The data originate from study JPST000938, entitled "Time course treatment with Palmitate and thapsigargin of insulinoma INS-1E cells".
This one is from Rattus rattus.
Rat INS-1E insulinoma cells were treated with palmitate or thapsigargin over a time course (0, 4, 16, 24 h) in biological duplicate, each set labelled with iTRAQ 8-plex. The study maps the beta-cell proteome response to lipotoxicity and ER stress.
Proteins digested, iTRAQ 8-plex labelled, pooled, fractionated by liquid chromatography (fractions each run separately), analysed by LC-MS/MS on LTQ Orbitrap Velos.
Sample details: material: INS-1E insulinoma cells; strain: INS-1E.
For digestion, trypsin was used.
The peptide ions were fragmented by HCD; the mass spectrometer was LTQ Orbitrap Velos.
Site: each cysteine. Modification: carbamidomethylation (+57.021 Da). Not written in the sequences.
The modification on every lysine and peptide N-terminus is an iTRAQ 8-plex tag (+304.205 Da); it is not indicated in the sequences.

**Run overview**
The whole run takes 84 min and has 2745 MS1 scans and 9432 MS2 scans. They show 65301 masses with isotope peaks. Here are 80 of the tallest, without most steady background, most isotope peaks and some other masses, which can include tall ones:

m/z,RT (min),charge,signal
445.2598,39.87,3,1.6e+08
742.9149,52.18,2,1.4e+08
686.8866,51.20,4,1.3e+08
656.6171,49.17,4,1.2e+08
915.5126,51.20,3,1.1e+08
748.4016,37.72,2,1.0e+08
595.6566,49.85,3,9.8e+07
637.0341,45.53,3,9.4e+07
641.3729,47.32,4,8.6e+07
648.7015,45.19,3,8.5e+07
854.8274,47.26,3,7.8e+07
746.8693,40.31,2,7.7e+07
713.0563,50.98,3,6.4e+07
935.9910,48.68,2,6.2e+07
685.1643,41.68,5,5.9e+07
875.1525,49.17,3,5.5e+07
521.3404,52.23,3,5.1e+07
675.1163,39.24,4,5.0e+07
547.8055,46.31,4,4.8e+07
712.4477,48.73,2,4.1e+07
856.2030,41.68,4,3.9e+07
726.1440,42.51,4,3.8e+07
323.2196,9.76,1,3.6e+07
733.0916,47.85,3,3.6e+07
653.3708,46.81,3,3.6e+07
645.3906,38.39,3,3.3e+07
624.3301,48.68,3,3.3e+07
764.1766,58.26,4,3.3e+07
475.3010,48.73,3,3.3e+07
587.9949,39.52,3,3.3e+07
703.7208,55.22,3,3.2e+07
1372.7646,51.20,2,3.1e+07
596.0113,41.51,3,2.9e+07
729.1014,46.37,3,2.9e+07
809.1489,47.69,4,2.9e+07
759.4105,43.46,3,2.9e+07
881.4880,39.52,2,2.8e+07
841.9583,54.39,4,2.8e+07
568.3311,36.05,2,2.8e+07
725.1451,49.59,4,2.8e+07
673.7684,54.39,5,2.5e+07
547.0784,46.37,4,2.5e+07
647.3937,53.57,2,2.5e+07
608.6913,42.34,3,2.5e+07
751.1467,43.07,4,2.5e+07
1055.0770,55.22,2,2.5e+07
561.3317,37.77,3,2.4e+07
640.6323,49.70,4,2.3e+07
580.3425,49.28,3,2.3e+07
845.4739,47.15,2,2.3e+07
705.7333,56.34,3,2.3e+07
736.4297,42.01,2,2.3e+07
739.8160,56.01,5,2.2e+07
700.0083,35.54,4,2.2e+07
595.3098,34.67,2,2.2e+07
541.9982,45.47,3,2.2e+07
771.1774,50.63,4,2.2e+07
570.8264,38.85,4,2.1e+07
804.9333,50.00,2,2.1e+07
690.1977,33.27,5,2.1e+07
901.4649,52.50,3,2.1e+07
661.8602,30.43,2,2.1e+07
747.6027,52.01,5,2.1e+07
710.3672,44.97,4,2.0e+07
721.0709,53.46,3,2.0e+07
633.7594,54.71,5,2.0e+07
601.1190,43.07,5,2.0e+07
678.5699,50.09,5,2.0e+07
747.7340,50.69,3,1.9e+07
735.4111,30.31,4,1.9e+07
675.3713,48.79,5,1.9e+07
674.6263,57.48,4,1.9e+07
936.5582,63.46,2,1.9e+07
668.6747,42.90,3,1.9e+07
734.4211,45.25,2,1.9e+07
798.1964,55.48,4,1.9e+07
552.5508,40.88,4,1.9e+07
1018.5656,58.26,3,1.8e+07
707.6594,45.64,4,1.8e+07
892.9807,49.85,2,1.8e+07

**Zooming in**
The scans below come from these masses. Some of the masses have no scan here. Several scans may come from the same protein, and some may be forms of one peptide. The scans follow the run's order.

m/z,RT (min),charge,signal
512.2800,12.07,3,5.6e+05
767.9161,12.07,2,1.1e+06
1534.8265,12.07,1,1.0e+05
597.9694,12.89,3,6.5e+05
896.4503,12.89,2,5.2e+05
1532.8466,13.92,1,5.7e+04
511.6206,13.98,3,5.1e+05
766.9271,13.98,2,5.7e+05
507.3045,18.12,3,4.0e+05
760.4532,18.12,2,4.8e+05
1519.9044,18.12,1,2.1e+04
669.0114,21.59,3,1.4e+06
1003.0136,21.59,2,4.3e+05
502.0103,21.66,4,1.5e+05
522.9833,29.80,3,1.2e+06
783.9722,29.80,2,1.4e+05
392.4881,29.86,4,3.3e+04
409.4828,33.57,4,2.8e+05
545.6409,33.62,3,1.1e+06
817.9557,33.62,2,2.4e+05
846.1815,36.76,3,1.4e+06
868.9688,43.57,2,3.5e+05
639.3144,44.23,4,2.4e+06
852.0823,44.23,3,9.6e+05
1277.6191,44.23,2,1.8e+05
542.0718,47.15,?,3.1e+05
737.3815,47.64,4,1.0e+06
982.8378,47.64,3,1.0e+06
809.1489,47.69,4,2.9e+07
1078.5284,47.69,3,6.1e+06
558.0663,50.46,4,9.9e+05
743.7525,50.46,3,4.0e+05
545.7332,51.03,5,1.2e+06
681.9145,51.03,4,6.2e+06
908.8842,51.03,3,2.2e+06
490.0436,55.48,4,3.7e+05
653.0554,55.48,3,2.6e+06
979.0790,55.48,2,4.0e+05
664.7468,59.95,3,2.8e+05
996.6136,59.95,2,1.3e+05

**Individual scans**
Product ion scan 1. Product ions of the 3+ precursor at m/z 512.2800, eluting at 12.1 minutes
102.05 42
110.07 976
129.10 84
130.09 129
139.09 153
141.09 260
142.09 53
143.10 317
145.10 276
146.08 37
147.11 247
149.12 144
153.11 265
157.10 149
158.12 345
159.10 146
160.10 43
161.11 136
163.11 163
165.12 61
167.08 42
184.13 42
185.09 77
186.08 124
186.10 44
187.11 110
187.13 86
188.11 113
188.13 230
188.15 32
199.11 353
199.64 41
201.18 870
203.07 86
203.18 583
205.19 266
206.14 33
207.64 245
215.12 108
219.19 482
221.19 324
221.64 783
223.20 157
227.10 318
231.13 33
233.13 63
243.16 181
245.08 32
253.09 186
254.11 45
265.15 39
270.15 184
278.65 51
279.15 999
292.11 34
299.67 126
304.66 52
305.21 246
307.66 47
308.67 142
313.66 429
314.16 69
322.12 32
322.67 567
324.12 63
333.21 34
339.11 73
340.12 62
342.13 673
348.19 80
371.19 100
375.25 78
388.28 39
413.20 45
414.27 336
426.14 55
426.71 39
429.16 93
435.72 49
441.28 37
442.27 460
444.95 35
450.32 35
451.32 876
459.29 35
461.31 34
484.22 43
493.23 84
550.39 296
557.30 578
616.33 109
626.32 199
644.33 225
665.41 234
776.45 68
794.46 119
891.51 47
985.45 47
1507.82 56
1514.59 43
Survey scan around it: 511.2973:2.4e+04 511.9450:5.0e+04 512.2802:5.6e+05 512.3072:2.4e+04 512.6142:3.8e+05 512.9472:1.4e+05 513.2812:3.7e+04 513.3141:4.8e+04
Peptide: HDSPEDVK
Est. probability: 0.99
Protein: Stress-induced-phosphoprotein 1 (Stip1, O35814, Rattus norvegicus)
Labelled peaks:
* 102.05 = immonium E
* 110.07 = immonium H
* 157.10 = int(SP-28)
* 167.08 = int(SP-18)
* 185.09 = int(SP)
* 199.11 = int(PE-28)
* 203.07 = int(DS)
* 221.64 = b1^2
* 227.10 = int(PE)
* 245.08 = int(ED)
* 270.15 = b2-18^2
* 279.15 = b2^2
* 305.21 = cleaved tag
* 313.66 = b3-18^2
* 322.67 = b3^2
* 324.12 = int(PED-18)
* 333.21 = y3^2
* 342.13 = int(PED)
* 371.19 = b4^2
* 414.27 = a1
* 426.71 = b5-18^2
* 429.16 = int(DSPE)
* 435.72 = b5^2
* 442.27 = b1
* 451.32 = y1
* 484.22 = b6-18^2
* 493.23 = b6^2
* 550.39 = y2
* 557.30 = b2
* 616.33 = a3
* 626.32 = b3-18
* 644.33 = b3
* 665.41 = y3
* 776.45 = y4-18
* 794.46 = y4
* 891.51 = y5
* 985.45 = b6

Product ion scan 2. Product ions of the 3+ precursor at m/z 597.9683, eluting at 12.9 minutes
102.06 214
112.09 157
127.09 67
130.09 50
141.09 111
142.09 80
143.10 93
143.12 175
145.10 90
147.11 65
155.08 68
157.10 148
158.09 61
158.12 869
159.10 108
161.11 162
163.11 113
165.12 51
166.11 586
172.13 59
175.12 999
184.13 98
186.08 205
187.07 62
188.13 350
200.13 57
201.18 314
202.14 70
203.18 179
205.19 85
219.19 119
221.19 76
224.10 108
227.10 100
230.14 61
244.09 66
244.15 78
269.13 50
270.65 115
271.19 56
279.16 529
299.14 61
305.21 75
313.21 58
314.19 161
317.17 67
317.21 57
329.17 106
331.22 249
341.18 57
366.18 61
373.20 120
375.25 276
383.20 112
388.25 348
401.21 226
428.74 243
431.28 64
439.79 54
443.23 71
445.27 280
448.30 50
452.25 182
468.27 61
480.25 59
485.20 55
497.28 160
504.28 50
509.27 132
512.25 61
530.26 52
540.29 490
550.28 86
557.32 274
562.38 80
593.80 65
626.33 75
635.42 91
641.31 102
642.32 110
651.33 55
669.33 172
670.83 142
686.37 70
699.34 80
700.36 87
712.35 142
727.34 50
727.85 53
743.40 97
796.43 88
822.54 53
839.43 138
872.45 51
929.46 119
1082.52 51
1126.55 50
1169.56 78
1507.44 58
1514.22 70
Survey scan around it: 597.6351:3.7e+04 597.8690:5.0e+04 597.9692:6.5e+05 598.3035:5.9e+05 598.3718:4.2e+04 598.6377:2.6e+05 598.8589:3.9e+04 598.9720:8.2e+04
Peptide: M[+15.9949]GPSGGEGIEPERR
Est. probability: 0.99
Protein: LIM and SH3 domain protein 1 (Lasp1, Q99MZ8, Rattus norvegicus)
Labelled peaks:
* 102.06 = immonium E
* 112.09 = immonium R-17
* 158.09 = y1-17
* 166.11 = y2^2
* 175.12 = y1
* 244.09 = int(GGE)
* 270.65 = y4-17^2
* 279.16 = y4^2
* 299.14 = int(GPSG)
* 305.21 = cleaved tag
* 313.21 = y2-18
* 314.19 = y2-17
* 331.22 = y2
* 383.20 = int(PER)
* 428.74 = y7^2
* 443.23 = y3-17
* 445.27 = b2-64
* 452.25 = b1
* 485.20 = int(PSGGEG)
* 509.27 = b2
* 512.25 = int(EPER)
* 540.29 = y4-17
* 550.28 = y10^2
* 557.32 = y4
* 593.80 = y11^2
* 642.32 = y12^2
* 669.33 = y5-17
* 670.83 = y13^2
* 743.40 = b6-64
* 839.43 = y7-17
* 872.45 = b7-64
* 929.46 = b8-64
* 1082.52 = y10-17
* 1169.56 = y11-17

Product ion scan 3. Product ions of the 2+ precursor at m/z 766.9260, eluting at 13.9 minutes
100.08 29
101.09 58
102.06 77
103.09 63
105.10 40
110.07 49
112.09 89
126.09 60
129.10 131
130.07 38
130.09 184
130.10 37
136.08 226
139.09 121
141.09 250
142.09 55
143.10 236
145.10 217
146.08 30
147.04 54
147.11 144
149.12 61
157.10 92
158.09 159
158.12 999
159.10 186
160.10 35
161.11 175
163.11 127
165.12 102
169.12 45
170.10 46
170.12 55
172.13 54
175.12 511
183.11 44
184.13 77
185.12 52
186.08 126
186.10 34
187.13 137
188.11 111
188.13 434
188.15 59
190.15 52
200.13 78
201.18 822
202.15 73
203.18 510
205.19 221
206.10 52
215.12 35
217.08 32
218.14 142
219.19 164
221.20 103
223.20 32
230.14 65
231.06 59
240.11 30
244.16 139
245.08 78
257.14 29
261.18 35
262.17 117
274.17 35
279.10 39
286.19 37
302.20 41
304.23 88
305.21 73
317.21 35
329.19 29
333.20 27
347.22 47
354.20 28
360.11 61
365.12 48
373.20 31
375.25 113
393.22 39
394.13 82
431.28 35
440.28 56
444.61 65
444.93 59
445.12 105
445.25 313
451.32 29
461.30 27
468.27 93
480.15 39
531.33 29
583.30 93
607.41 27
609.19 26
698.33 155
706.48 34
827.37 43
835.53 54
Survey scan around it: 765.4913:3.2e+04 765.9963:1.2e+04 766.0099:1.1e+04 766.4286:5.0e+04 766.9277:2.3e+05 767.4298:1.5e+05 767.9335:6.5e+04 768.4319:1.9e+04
Peptide: YDDEVKR
Est. probability: 0.90
Protein: NADH dehydrogenase [ubiquinone] iron-sulfur protein 3, mitochondrial (Ndufs3, D3ZG43, Rattus norvegicus)
Labelled peaks:
* 102.06 = immonium E
* 112.09 = immonium R-17
* 136.08 = immonium Y
* 158.09 = y1-17
* 175.12 = y1
* 305.21 = cleaved tag
* 440.28 = a1
* 468.27 = b1
* 583.30 = b2
* 607.41 = y2
* 698.33 = b3
* 706.48 = y3
* 827.37 = b4
* 835.53 = y4

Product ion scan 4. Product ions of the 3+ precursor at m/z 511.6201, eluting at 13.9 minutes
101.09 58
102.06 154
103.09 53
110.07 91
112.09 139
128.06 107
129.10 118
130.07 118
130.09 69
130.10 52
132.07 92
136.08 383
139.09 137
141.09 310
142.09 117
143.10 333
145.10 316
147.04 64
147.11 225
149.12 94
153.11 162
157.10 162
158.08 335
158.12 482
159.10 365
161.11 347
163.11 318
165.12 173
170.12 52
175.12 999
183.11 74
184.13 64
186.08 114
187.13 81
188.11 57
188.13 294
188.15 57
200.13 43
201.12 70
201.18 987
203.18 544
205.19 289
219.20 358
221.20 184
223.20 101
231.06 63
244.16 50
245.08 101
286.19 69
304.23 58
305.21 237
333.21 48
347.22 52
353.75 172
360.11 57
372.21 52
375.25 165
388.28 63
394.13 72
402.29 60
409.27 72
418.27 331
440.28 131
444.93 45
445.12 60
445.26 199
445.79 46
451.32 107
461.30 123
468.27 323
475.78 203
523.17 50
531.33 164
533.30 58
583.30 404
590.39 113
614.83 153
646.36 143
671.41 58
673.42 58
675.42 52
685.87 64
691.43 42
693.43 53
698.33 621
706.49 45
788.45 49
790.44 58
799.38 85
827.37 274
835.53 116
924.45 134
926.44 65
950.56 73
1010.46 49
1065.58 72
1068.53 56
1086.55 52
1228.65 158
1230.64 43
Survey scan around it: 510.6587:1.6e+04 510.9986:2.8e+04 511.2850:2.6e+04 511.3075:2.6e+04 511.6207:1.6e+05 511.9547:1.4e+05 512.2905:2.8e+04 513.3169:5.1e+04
Same neutral mass as scan 3, in a different charge state and at about the same time. Recurring here: scan 3's b1, b2, b3, b4, y1, y3 and y4.
Peptide: YDDEVKR
Est. probability: 0.99
Protein: NADH dehydrogenase [ubiquinone] iron-sulfur protein 3, mitochondrial (Ndufs3, D3ZG43, Rattus norvegicus)
Labelled peaks:
* 102.06 = immonium E
* 112.09 = immonium R-17
* 136.08 = immonium Y
* 175.12 = y1
* 305.21 = cleaved tag
* 353.75 = y3^2
* 360.11 = int(DDE)
* 409.27 = y4-18^2
* 418.27 = y4^2
* 440.28 = a1
* 468.27 = b1
* 475.78 = y5^2
* 533.30 = y6^2
* 583.30 = b2
* 590.39 = y2-17
* 698.33 = b3
* 706.49 = y3
* 799.38 = a4
* 827.37 = b4
* 835.53 = y4
* 926.44 = b5
* 950.56 = y5
* 1065.58 = y6

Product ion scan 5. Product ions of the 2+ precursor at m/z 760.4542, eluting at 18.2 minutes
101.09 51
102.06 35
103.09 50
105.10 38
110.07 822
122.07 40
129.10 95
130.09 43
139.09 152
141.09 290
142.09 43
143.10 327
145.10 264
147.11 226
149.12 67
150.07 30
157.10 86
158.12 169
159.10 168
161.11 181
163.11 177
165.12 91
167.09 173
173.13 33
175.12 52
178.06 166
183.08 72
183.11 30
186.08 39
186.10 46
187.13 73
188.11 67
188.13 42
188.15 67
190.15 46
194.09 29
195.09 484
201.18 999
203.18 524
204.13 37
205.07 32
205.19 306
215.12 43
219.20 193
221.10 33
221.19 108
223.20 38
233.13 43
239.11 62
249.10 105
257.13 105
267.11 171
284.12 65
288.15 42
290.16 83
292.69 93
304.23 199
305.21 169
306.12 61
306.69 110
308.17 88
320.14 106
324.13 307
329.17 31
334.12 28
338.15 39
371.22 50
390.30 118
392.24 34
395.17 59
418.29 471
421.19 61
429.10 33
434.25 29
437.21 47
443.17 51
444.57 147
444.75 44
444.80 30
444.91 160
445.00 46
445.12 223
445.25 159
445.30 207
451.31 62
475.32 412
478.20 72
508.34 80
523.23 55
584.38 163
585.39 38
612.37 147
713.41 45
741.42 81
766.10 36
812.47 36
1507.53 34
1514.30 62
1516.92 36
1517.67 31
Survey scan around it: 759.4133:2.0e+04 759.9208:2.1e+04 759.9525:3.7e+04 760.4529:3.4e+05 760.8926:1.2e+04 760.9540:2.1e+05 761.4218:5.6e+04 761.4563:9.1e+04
Peptide: LGHEATVGK
Est. probability: 0.99
Protein: ATP-citrate synthase (Acly, P16638, Rattus norvegicus)
Labelled peaks:
* 102.06 = immonium E
* 110.07 = immonium H
* 305.21 = cleaved tag
* 371.22 = b4^2
* 390.30 = a1
* 418.29 = b1
* 451.31 = y1
* 475.32 = b2
* 508.34 = y2
* 584.38 = a3
* 585.39 = a3 13C
* 612.37 = b3
* 713.41 = a4
* 741.42 = b4

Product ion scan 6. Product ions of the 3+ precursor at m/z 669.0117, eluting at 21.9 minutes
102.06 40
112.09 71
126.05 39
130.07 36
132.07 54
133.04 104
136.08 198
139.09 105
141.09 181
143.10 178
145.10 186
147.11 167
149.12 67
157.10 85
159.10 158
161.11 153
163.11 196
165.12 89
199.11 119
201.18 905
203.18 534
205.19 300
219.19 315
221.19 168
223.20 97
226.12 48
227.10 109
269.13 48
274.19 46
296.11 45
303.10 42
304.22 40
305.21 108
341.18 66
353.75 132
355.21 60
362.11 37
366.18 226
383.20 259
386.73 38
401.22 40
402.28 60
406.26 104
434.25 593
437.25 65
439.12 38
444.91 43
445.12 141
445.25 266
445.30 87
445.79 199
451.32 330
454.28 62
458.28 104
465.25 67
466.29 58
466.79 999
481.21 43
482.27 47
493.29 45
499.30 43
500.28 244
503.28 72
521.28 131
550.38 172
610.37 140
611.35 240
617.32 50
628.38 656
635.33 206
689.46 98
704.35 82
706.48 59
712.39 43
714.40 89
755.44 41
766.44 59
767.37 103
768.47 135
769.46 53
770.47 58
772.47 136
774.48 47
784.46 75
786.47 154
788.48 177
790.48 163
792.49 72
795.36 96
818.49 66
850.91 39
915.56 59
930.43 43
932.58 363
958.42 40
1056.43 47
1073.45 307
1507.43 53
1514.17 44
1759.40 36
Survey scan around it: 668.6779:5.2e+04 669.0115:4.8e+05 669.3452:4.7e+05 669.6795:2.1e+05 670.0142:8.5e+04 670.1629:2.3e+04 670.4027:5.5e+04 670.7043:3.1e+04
Peptide: ESNCYDPERVK
Est. probability: 0.99
Protein: Clathrin heavy chain 1 (Cltc, P11442, Rattus norvegicus)
Labelled peaks:
* 102.06 = immonium E
* 112.09 = immonium R-17
* 133.04 = immonium C(cam)
* 136.08 = immonium Y
* 305.21 = cleaved tag
* 353.75 = y3^2
* 362.11 = int(SNC)
* 383.20 = int(PER)
* 406.26 = a1
* 434.25 = b1
* 439.12 = int(CYD)
* 451.32 = y1
* 458.28 = y5-17^2
* 466.79 = y5^2
* 482.27 = int(PERV)
* 493.29 = a2
* 503.28 = b2-18
* 521.28 = b2
* 550.38 = y2
* 617.32 = b3-18
* 635.33 = b3
* 689.46 = y3-17
* 706.48 = y3
* 767.37 = a4
* 795.36 = b4
* 818.49 = y4-17
* 915.56 = y5-17
* 930.43 = a5
* 932.58 = y5
* 958.42 = b5
* 1056.43 = b6-17
* 1073.45 = b6

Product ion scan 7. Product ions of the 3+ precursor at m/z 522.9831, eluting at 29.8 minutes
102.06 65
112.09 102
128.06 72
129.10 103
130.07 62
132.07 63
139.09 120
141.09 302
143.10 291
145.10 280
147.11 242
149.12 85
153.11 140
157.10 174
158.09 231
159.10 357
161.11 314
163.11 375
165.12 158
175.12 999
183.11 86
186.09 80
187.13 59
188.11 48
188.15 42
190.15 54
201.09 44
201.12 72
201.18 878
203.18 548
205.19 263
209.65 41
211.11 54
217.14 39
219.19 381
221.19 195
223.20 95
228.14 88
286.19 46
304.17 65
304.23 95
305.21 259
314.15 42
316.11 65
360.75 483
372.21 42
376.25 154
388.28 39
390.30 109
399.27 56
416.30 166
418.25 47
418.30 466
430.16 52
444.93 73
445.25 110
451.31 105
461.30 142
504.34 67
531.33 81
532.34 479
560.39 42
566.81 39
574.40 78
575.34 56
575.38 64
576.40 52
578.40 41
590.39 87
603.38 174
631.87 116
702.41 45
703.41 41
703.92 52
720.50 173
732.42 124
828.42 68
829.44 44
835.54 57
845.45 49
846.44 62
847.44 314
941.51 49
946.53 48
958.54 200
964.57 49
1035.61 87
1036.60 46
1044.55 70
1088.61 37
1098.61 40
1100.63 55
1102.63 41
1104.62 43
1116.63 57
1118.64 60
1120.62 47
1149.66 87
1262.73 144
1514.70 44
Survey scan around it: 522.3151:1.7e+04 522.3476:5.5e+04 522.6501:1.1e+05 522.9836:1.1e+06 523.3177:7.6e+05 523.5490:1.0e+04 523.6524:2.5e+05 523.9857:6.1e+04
Peptide: LNAEDIKR
Est. probability: 0.99
Protein: ATP-citrate synthase (Acly, P16638, Rattus norvegicus)
Labelled peaks:
* 102.06 = immonium E
* 112.09 = immonium R-17
* 158.09 = y1-17
* 175.12 = y1
* 305.21 = cleaved tag
* 316.11 = int(AED)
* 360.75 = y3^2
* 390.30 = a1
* 418.30 = b1
* 430.16 = int(NAED)
* 504.34 = a2
* 532.34 = b2
* 566.81 = y7-17^2
* 575.38 = a3
* 590.39 = y2-17
* 603.38 = b3
* 720.50 = y3
* 732.42 = b4
* 829.44 = b5-18
* 835.54 = y4
* 847.44 = b5
* 964.57 = y5
* 1035.61 = y6
* 1036.60 = y6 13C
* 1149.66 = y7

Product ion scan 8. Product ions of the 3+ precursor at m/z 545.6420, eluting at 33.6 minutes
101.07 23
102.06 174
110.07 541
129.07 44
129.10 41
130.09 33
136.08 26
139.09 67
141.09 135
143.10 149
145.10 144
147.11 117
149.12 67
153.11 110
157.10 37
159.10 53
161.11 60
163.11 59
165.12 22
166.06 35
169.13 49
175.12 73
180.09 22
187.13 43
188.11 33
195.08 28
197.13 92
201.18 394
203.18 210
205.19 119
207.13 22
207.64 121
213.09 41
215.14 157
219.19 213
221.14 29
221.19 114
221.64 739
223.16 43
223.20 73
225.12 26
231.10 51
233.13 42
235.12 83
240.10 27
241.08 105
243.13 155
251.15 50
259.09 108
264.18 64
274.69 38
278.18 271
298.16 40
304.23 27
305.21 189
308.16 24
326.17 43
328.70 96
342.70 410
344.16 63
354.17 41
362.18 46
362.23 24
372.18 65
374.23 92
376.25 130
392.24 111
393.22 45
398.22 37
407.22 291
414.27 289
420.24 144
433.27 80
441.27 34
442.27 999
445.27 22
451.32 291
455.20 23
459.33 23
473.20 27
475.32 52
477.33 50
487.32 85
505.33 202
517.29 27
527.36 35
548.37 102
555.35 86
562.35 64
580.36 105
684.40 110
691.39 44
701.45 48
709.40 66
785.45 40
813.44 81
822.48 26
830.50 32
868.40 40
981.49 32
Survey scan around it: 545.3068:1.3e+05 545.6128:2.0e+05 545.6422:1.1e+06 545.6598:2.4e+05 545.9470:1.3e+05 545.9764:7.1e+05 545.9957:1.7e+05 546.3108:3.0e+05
Peptide: HLEELEEK
Est. probability: 0.99
Protein: G3BP stress granule assembly factor 2 (G3bp2, A0ABK0L449, Rattus norvegicus)
Labelled peaks:
* 102.06 = immonium E
* 110.07 = immonium H
* 215.14 = int(LE-28)
* 221.64 = b1^2
* 225.12 = int(LE-18)
* 231.10 = int(EE-28)
* 241.08 = int(EE-18)
* 243.13 = int(LE)
* 259.09 = int(EE)
* 278.18 = b2^2
* 305.21 = cleaved tag
* 342.70 = b3^2
* 354.17 = int(LEE-18)
* 372.18 = int(LEE)
* 398.22 = b4-18^2
* 407.22 = b4^2
* 414.27 = a1
* 442.27 = b1
* 451.32 = y1
* 527.36 = a2
* 555.35 = b2
* 562.35 = y2-18
* 580.36 = y2
* 684.40 = b3
* 691.39 = y3-18
* 709.40 = y3
* 785.45 = a4
* 813.44 = b4
* 822.48 = y4

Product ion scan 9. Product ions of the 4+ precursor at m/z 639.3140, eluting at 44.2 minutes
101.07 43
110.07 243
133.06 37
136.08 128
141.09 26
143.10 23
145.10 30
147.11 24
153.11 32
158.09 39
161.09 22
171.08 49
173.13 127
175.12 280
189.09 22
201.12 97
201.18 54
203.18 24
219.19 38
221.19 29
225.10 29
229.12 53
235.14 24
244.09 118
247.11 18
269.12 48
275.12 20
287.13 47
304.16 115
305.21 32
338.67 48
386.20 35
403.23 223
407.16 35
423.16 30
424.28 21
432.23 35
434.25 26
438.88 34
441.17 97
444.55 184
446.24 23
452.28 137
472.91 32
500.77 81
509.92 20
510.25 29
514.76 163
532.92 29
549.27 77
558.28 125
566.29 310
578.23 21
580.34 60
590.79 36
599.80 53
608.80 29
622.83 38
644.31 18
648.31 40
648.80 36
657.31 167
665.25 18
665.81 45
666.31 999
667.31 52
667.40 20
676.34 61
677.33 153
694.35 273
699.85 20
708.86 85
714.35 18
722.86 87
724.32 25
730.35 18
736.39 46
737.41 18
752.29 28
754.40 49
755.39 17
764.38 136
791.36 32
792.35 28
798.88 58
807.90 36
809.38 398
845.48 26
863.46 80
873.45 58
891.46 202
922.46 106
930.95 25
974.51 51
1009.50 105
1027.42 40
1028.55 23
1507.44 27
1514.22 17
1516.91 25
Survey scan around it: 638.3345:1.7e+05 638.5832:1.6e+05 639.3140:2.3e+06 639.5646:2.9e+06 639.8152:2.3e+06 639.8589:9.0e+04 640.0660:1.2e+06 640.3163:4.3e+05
Peptide: FQSSHHSTDITSLDQYVER
Est. probability: 0.99
Protein: Endoplasmin (Hsp90b1, Q66HD0, Rattus norvegicus)
Labelled peaks:
* 101.07 = immonium Q
* 110.07 = immonium H
* 136.08 = immonium Y
* 158.09 = y1-17
* 161.09 = int(ST-28)
* 171.08 = int(ST-18)
* 173.13 = int(SL-28)
* 175.12 = y1
* 189.09 = int(ST)
* 201.12 = int(SL)
* 225.10 = int(SH)
* 229.12 = int(DI)
* 244.09 = int(DQ)
* 275.12 = int(HH)
* 287.13 = y2-17
* 304.16 = y2
* 305.21 = cleaved tag
* 338.67 = y5-18^2
* 386.20 = y3-17
* 403.23 = y3
* 407.16 = int(DQY)
* 424.28 = a1
* 441.17 = int(HSTD)
* 444.55 = b9^3
* 446.24 = b5^2
* 452.28 = b1
* 514.76 = b6^2
* 549.27 = y4-17
* 558.28 = b7^2
* 566.29 = y4
* 580.34 = b2
* 599.80 = b8-18^2
* 608.80 = b8^2
* 657.31 = b9-18^2
* 666.31 = b9^2
* 676.34 = y5-18
* 677.33 = y5-17
* 694.35 = y5
* 714.35 = b10-17^2
* 722.86 = b10^2
* 736.39 = b4-18
* 754.40 = b4
* 764.38 = b11-18^2
* 791.36 = y6-18
* 792.35 = y6-17
* 807.90 = b12-18^2
* 809.38 = y6
* 863.46 = a5
* 891.46 = b5
* 922.46 = y7
* 930.95 = b14^2
* 1009.50 = y8

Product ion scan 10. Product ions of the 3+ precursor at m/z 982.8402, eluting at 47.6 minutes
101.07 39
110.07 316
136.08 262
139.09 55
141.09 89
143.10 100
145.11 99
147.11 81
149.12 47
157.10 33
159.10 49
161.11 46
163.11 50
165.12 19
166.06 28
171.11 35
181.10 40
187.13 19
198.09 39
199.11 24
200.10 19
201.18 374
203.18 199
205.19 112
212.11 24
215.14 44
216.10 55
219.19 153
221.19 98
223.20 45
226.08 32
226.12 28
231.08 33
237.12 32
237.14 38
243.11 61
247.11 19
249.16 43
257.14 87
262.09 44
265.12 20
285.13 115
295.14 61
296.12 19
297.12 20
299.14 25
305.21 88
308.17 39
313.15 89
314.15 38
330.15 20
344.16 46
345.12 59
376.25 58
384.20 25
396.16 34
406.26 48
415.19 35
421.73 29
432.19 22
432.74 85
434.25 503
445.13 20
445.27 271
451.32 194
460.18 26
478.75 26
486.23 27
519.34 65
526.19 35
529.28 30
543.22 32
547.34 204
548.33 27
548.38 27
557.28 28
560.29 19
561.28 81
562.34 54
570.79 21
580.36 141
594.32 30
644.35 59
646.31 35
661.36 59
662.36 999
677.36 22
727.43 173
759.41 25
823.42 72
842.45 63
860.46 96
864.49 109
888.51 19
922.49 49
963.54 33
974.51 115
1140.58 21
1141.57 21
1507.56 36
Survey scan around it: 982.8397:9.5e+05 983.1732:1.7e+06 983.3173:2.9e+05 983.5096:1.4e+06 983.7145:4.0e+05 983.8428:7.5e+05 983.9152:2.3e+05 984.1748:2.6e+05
Peptide: ELDPTNM[+15.9949]TYITNQAAVHFEK
Est. probability: 0.99
Protein: Stress-induced-phosphoprotein 1 (Stip1, O35814, Rattus norvegicus)
Labelled peaks:
* 101.07 = immonium Q
* 110.07 = immonium H
* 136.08 = immonium Y
* 171.11 = int(AV)
* 181.10 = int(PT-18)
* 198.09 = int(TN-18)
* 199.11 = int(PT)
* 200.10 = int(QA)
* 215.14 = int(IT)
* 216.10 = int(TN)
* 237.12 = int(TY-28)
* 243.11 = int(NQ)
* 247.11 = int(TY-18)
* 257.14 = int(HF-28)
* 262.09 = int(NM[+15.9949])
* 265.12 = int(TY)
* 285.13 = int(HF)
* 295.14 = int(PTN-18)
* 305.21 = cleaved tag
* 308.17 = int(AVH)
* 313.15 = int(PTN)
* 314.15 = int(NQA)
* 344.16 = int(TNQ)
* 384.20 = int(VHF)
* 406.26 = a1
* 415.19 = int(TNQA)
* 432.74 = y4^2
* 434.25 = b1
* 451.32 = y1
* 460.18 = int(PTNM[+15.9949])
* 519.34 = a2
* 526.19 = int(NM[+15.9949]TY)
* 547.34 = b2
* 562.34 = y2-18
* 580.36 = y2
* 644.35 = b3-18
* 662.36 = b3
* 727.43 = y3
* 759.41 = b4
* 842.45 = b5-18
* 860.46 = b5
* 864.49 = y4
* 963.54 = y5
* 974.51 = b6

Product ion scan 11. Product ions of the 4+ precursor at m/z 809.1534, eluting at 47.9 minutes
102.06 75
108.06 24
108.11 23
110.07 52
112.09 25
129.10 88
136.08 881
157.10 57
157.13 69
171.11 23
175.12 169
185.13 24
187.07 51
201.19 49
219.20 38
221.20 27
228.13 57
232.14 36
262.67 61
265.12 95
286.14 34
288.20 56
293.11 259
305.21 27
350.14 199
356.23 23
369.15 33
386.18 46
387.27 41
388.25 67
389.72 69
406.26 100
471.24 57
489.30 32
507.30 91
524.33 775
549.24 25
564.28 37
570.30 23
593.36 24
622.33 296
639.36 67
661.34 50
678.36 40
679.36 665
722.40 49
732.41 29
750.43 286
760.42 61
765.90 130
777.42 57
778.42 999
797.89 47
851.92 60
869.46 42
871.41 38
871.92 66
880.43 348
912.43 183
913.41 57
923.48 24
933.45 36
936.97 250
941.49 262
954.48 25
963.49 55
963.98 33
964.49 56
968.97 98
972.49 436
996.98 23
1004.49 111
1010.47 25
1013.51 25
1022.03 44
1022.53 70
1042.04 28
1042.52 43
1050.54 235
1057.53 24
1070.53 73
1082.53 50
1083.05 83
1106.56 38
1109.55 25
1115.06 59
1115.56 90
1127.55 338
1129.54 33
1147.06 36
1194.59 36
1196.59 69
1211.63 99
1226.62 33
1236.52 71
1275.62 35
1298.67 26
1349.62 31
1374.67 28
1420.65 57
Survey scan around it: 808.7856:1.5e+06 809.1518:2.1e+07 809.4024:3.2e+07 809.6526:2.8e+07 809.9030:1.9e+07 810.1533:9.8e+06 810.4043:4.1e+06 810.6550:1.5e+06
Peptide: TTDGVYEGVAIGGDRYPGSTFM[+15.9949]DHVLR
Est. probability: 0.99
Protein: ATP-citrate synthase (Acly, P16638, Rattus norvegicus)
Labelled peaks:
* 102.06 = immonium E
* 110.07 = immonium H
* 112.09 = immonium R-17
* 129.10 = int(GV-28)
* 136.08 = immonium Y
* 157.10 = int(GV)
* 157.13 = int(AI-28)
* 171.11 = int(VA)
* 175.12 = y1
* 185.13 = int(AI)
* 187.07 = int(EG)
* 228.13 = int(GVA)
* 262.67 = y4^2
* 265.12 = int(YE-28)
* 286.14 = int(EGV)
* 288.20 = y2
* 293.11 = int(YE)
* 305.21 = cleaved tag
* 350.14 = int(YEG)
* 386.18 = int(GGDR)
* 387.27 = y3
* 406.26 = b1
* 489.30 = b2-18
* 507.30 = b2
* 524.33 = y4
* 622.33 = b3
* 639.36 = y5
* 661.34 = b4-18
* 679.36 = b4
* 722.40 = y6-64
* 750.43 = a5
* 760.42 = b5-18
* 765.90 = y13-64^2
* 778.42 = b5
* 797.89 = y13^2
* 869.46 = y7-64
* 871.41 = y24^3
* 880.43 = y16-64^2
* 912.43 = y16^2
* 923.48 = b6-18
* 933.45 = y7
* 936.97 = y17-64^2
* 941.49 = b6
* 968.97 = y17^2
* 972.49 = y18-64^2
* 1004.49 = y18^2
* 1042.52 = a7
* 1050.54 = y20-64^2
* 1057.53 = y9-64
* 1070.53 = b7
* 1082.53 = y20^2
* 1083.05 = y20^2 13C
* 1109.55 = b8-18
* 1115.06 = y21-64^2
* 1115.56 = y21-64^2 13C
* 1127.55 = b8
* 1147.06 = y21^2
* 1211.63 = y11-64
* 1226.62 = b9
* 1275.62 = y11
* 1374.67 = y12-64
* 1420.65 = y12-18

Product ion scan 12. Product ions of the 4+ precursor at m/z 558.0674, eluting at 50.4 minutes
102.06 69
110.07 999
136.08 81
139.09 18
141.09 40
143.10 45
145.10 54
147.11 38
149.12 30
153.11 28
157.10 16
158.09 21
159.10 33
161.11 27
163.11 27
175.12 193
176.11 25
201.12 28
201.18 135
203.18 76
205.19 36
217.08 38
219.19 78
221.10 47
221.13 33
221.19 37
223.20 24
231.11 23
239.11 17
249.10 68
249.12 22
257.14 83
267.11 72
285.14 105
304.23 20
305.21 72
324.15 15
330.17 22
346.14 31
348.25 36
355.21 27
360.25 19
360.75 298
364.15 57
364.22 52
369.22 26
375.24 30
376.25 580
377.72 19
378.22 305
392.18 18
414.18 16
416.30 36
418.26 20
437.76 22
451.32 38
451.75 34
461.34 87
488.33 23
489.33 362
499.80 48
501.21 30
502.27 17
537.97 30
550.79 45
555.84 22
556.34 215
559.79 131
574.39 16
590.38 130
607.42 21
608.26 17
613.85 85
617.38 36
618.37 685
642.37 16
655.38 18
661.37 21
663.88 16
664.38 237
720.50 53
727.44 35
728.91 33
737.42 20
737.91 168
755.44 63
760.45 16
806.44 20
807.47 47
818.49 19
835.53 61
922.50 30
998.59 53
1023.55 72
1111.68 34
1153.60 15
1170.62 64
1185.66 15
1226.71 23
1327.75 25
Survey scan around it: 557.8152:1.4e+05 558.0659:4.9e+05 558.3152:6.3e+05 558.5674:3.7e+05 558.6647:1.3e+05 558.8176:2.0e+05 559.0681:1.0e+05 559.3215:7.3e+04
Peptide: ALEHFTDLYDIKR
Est. probability: 0.99
Protein: Clathrin heavy chain 1 (Cltc, P11442, Rattus norvegicus)
Labelled peaks:
* 102.06 = immonium E
* 110.07 = immonium H
* 136.08 = immonium Y
* 158.09 = y1-17
* 175.12 = y1
* 217.08 = int(TD)
* 221.13 = int(FT-28)
* 231.11 = int(FT-18)
* 239.11 = int(EH-28)
* 249.10 = int(EH-18)
* 249.12 = int(FT)
* 257.14 = int(HF-28)
* 267.11 = int(EH)
* 285.14 = int(HF)
* 305.21 = cleaved tag
* 330.17 = int(TDL)
* 346.14 = int(FTD-18)
* 348.25 = a1
* 360.75 = y3^2
* 364.15 = int(FTD)
* 369.22 = b4-18^2
* 376.25 = b1
* 378.22 = b4^2
* 392.18 = int(DLY)
* 414.18 = int(EHF)
* 451.75 = b5^2
* 461.34 = a2
* 489.33 = b2
* 499.80 = y5^2
* 501.21 = int(HFTD)
* 502.27 = b6^2
* 537.97 = y10^3
* 550.79 = b7-18^2
* 556.34 = y6^2
* 559.79 = b7^2
* 590.38 = a3
* 607.42 = y2
* 613.85 = y7^2
* 618.37 = b3
* 655.38 = y8-18^2
* 664.38 = y8^2
* 720.50 = y3
* 727.44 = a4
* 728.91 = y9-18^2
* 737.42 = b4-18
* 737.91 = y9^2
* 755.44 = b4
* 806.44 = y10^2
* 818.49 = y4-17
* 835.53 = y4
* 998.59 = y5
* 1111.68 = y6
* 1226.71 = y7
* 1327.75 = y8

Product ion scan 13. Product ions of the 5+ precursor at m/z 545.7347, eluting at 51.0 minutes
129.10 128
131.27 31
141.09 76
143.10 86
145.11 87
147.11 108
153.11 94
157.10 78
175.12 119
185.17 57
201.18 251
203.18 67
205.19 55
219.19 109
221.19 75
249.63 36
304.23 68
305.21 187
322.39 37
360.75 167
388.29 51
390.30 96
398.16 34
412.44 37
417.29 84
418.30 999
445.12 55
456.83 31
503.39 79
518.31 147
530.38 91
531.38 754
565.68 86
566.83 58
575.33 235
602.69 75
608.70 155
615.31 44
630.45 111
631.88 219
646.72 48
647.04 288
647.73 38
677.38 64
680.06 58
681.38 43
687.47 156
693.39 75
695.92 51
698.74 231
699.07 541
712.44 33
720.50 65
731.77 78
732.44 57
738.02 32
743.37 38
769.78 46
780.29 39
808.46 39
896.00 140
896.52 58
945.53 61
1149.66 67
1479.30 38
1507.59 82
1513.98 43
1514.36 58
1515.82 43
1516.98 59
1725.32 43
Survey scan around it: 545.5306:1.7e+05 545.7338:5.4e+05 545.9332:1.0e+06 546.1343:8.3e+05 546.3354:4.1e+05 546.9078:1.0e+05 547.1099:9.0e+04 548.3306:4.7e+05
Relative to scan 7, the neutral mass is about 1157.71 Da heavier. Recurring here: scan 7's b1, y1, y3, y3^2 and y7.
Peptide: LLVGVDEKLNAEDIKR
Est. probability: 0.99
Protein: ATP-citrate synthase (Acly, P16638, Rattus norvegicus)
Labelled peaks:
* 129.10 = int(VG-28)
* 157.10 = int(VG)
* 175.12 = y1
* 305.21 = cleaved tag
* 360.75 = y3^2
* 390.30 = a1
* 418.30 = b1
* 503.39 = a2
* 518.31 = y6^2
* 531.38 = b2
* 565.68 = y9^3
* 566.83 = y7-17^2
* 575.33 = y7^2
* 608.70 = y10^3
* 630.45 = b3
* 631.88 = y8^2
* 647.04 = y11^3
* 677.38 = int(DEK)
* 680.06 = y12^3
* 687.47 = b4
* 699.07 = y13^3
* 720.50 = y3
* 769.78 = y15^3
* 1149.66 = y7

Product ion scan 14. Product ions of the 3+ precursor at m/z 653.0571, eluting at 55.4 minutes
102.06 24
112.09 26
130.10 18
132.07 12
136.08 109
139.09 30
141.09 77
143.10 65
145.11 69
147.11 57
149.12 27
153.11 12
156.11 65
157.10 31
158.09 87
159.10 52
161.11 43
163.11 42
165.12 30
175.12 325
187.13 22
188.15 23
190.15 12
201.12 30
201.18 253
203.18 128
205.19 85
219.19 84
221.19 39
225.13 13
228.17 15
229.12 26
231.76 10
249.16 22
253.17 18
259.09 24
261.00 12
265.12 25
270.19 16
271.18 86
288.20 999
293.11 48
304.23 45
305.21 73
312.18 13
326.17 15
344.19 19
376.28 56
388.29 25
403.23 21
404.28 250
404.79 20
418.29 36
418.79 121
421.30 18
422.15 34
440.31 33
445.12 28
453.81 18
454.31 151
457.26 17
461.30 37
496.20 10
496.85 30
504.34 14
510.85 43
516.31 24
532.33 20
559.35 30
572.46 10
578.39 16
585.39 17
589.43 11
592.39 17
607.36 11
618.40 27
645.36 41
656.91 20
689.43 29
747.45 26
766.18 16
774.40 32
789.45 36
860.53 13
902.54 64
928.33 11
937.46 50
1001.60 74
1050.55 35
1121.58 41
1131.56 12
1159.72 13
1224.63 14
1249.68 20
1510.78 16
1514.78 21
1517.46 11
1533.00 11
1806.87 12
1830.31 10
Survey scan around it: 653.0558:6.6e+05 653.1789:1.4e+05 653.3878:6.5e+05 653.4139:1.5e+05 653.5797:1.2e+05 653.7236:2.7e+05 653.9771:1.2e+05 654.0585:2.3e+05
Peptide: VKALYEELDLR
Est. probability: 0.99
Protein: Farnesyl pyrophosphate synthase (Fdps, P05369, Rattus norvegicus)
Labelled peaks:
* 102.06 = immonium E
* 112.09 = immonium R-17
* 136.08 = immonium Y
* 158.09 = y1-17
* 175.12 = y1
* 201.12 = int(LD-28)
* 229.12 = int(LD)
* 259.09 = int(EE)
* 265.12 = int(YE-28)
* 270.19 = y2-18
* 271.18 = y2-17
* 288.20 = y2
* 293.11 = int(YE)
* 305.21 = cleaved tag
* 376.28 = a1
* 403.23 = y3
* 404.28 = b1
* 418.79 = b2^2
* 422.15 = int(YEE)
* 454.31 = b3^2
* 504.34 = int(KA)
* 510.85 = b4^2
* 516.31 = y4
* 592.39 = b5^2
* 645.36 = y5
* 656.91 = b6^2
* 774.40 = y6
* 937.46 = y7
* 1050.55 = y8
* 1121.58 = y9
Likely interfering peptide: VLTEIIASR [z=2] - y5 559.35, b3 618.40, b4 747.45, y7 789.45, b5 860.53, y8 902.54

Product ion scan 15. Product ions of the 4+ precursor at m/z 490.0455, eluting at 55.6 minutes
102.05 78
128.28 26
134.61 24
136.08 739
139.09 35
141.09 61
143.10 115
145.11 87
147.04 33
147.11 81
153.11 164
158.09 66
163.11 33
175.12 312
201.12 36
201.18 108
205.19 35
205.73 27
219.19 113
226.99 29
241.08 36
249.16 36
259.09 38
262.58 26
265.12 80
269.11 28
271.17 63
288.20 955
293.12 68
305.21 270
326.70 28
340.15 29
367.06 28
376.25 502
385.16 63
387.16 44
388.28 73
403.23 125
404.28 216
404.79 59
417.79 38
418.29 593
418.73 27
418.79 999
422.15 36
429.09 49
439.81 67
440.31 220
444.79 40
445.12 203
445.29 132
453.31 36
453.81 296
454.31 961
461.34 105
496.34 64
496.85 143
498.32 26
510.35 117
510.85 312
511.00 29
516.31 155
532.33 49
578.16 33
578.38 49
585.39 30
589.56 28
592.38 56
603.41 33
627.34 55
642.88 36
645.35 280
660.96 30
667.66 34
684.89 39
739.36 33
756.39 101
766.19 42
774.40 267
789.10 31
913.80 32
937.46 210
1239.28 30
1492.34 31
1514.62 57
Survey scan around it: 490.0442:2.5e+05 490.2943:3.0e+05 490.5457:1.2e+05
Same neutral mass as scan 14, at another charge and at about the same time. The peaks in common include scan 14's b5^2, y1, y2, y3, y4, y5, y6 and y7.
Peptide: VKALYEELDLR
Est. probability: 0.99
Protein: Farnesyl pyrophosphate synthase (Fdps, P05369, Rattus norvegicus)
Labelled peaks:
* 102.05 = immonium E
* 136.08 = immonium Y
* 158.09 = y1-17
* 175.12 = y1
* 241.08 = int(EE-18)
* 259.09 = int(EE)
* 265.12 = int(YE-28)
* 271.17 = y2-17
* 288.20 = y2
* 293.12 = int(YE)
* 305.21 = cleaved tag
* 403.23 = y3
* 404.28 = b1
* 418.79 = b2^2
* 422.15 = int(YEE)
* 454.31 = b3^2
* 510.85 = b4^2
* 516.31 = y4
* 592.38 = b5^2
* 627.34 = y5-18
* 645.35 = y5
* 756.39 = y6-18
* 774.40 = y6
* 937.46 = y7

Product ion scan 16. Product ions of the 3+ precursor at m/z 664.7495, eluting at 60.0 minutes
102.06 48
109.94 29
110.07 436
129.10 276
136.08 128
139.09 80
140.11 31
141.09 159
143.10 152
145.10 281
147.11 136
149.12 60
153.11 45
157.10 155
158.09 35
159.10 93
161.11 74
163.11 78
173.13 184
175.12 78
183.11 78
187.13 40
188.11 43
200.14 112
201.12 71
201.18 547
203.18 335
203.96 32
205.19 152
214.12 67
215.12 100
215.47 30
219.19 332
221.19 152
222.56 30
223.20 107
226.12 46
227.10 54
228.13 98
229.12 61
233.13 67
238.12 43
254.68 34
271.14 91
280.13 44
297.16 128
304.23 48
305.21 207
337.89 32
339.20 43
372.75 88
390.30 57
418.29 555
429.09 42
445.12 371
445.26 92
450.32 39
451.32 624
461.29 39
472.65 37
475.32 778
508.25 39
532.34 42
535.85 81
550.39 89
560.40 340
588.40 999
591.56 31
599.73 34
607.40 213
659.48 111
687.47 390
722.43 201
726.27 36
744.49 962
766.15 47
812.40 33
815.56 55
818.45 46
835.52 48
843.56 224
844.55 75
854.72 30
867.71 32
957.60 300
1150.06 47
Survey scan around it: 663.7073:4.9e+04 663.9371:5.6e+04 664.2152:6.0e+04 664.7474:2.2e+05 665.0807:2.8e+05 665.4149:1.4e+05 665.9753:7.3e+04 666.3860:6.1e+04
Peptide: LGLVGVNLSLDGVK
Est. probability: 0.99
Protein: ATP-citrate synthase (Acly, P16638, Rattus norvegicus)
Labelled peaks:
* 129.10 = int(VG-28)
* 157.10 = int(VG)
* 173.13 = int(LS-28)
* 183.11 = int(LS-18)
* 200.14 = int(NL-28)
* 201.12 = int(LS)
* 214.12 = int(VN)
* 228.13 = int(NL)
* 229.12 = int(LD)
* 271.14 = int(GVN)
* 305.21 = cleaved tag
* 390.30 = a1
* 418.29 = b1
* 451.32 = y1
* 475.32 = b2
* 550.39 = y2
* 560.40 = a3
* 588.40 = b3
* 607.40 = y3
* 659.48 = a4
* 687.47 = b4
* 722.43 = y4
* 744.49 = b5
* 815.56 = a6
* 835.52 = y5
* 843.56 = b6
* 844.55 = b6 13C
* 957.60 = b7

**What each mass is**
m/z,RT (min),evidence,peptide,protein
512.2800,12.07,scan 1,HDSPEDVK,Stip1
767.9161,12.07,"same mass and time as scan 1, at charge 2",HDSPEDVK,Stip1
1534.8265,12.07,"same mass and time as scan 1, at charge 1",HDSPEDVK,Stip1
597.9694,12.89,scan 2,M[+15.9949]GPSGGEGIEPERR,Lasp1
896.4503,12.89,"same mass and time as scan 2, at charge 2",M[+15.9949]GPSGGEGIEPERR,Lasp1
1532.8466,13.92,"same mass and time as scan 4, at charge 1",YDDEVKR,Ndufs3
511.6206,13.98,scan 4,YDDEVKR,Ndufs3
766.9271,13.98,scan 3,YDDEVKR,Ndufs3
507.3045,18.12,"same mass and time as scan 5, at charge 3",LGHEATVGK,Acly
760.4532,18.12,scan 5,LGHEATVGK,Acly
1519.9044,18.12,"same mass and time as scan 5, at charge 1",LGHEATVGK,Acly
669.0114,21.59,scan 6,ESNCYDPERVK,Cltc
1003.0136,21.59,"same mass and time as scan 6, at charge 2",ESNCYDPERVK,Cltc
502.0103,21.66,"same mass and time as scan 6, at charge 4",ESNCYDPERVK,Cltc
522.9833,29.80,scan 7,LNAEDIKR,Acly
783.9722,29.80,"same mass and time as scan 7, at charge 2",LNAEDIKR,Acly
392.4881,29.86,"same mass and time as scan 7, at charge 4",LNAEDIKR,Acly
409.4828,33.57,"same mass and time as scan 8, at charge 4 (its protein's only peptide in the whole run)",HLEELEEK,G3bp2 (rests on one peptide)
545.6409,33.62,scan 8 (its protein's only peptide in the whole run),HLEELEEK,G3bp2 (rests on one peptide)
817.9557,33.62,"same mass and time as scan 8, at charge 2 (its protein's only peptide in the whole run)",HLEELEEK,G3bp2 (rests on one peptide)
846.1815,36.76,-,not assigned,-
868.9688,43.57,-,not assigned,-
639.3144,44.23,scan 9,FQSSHHSTDITSLDQYVER,Hsp90b1
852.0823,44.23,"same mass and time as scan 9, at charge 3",FQSSHHSTDITSLDQYVER,Hsp90b1
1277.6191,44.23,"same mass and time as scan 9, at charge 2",FQSSHHSTDITSLDQYVER,Hsp90b1
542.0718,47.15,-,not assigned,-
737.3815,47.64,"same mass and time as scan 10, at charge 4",ELDPTNM[+15.9949]TYITNQAAVHFEK,Stip1
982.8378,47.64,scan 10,ELDPTNM[+15.9949]TYITNQAAVHFEK,Stip1
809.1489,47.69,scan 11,TTDGVYEGVAIGGDRYPGSTFM[+15.9949]DHVLR,Acly
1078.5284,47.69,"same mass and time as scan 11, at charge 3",TTDGVYEGVAIGGDRYPGSTFM[+15.9949]DHVLR,Acly
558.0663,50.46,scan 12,ALEHFTDLYDIKR,Cltc
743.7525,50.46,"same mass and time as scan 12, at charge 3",ALEHFTDLYDIKR,Cltc
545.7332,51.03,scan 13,LLVGVDEKLNAEDIKR,Acly
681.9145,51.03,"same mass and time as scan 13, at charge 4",LLVGVDEKLNAEDIKR,Acly
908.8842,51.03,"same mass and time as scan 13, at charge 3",LLVGVDEKLNAEDIKR,Acly
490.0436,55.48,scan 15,VKALYEELDLR,Fdps
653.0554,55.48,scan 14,VKALYEELDLR,Fdps
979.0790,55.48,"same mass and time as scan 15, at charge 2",VKALYEELDLR,Fdps
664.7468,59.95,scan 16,LGLVGVNLSLDGVK,Acly
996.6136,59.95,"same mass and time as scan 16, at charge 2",LGLVGVNLSLDGVK,Acly

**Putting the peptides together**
- Scans 1 and 10: 2 peptides of Stress-induced-phosphoprotein 1 (Stip1, O35814, Rattus norvegicus). These scans cover residues 253-272 and 479-486 of its 543 residues.
- Scans 5, 7, 11, 13 and 16: 5 peptides of ATP-citrate synthase (Acly, P16638, Rattus norvegicus). These scans cover residues 69-82, 89-97, 152-167 and 676-702 of its 1100 residues.
- Scans 6 and 12: 2 peptides of Clathrin heavy chain 1 (Cltc, P11442, Rattus norvegicus). These scans cover residues 626-638 and 750-760 of its 1675 residues.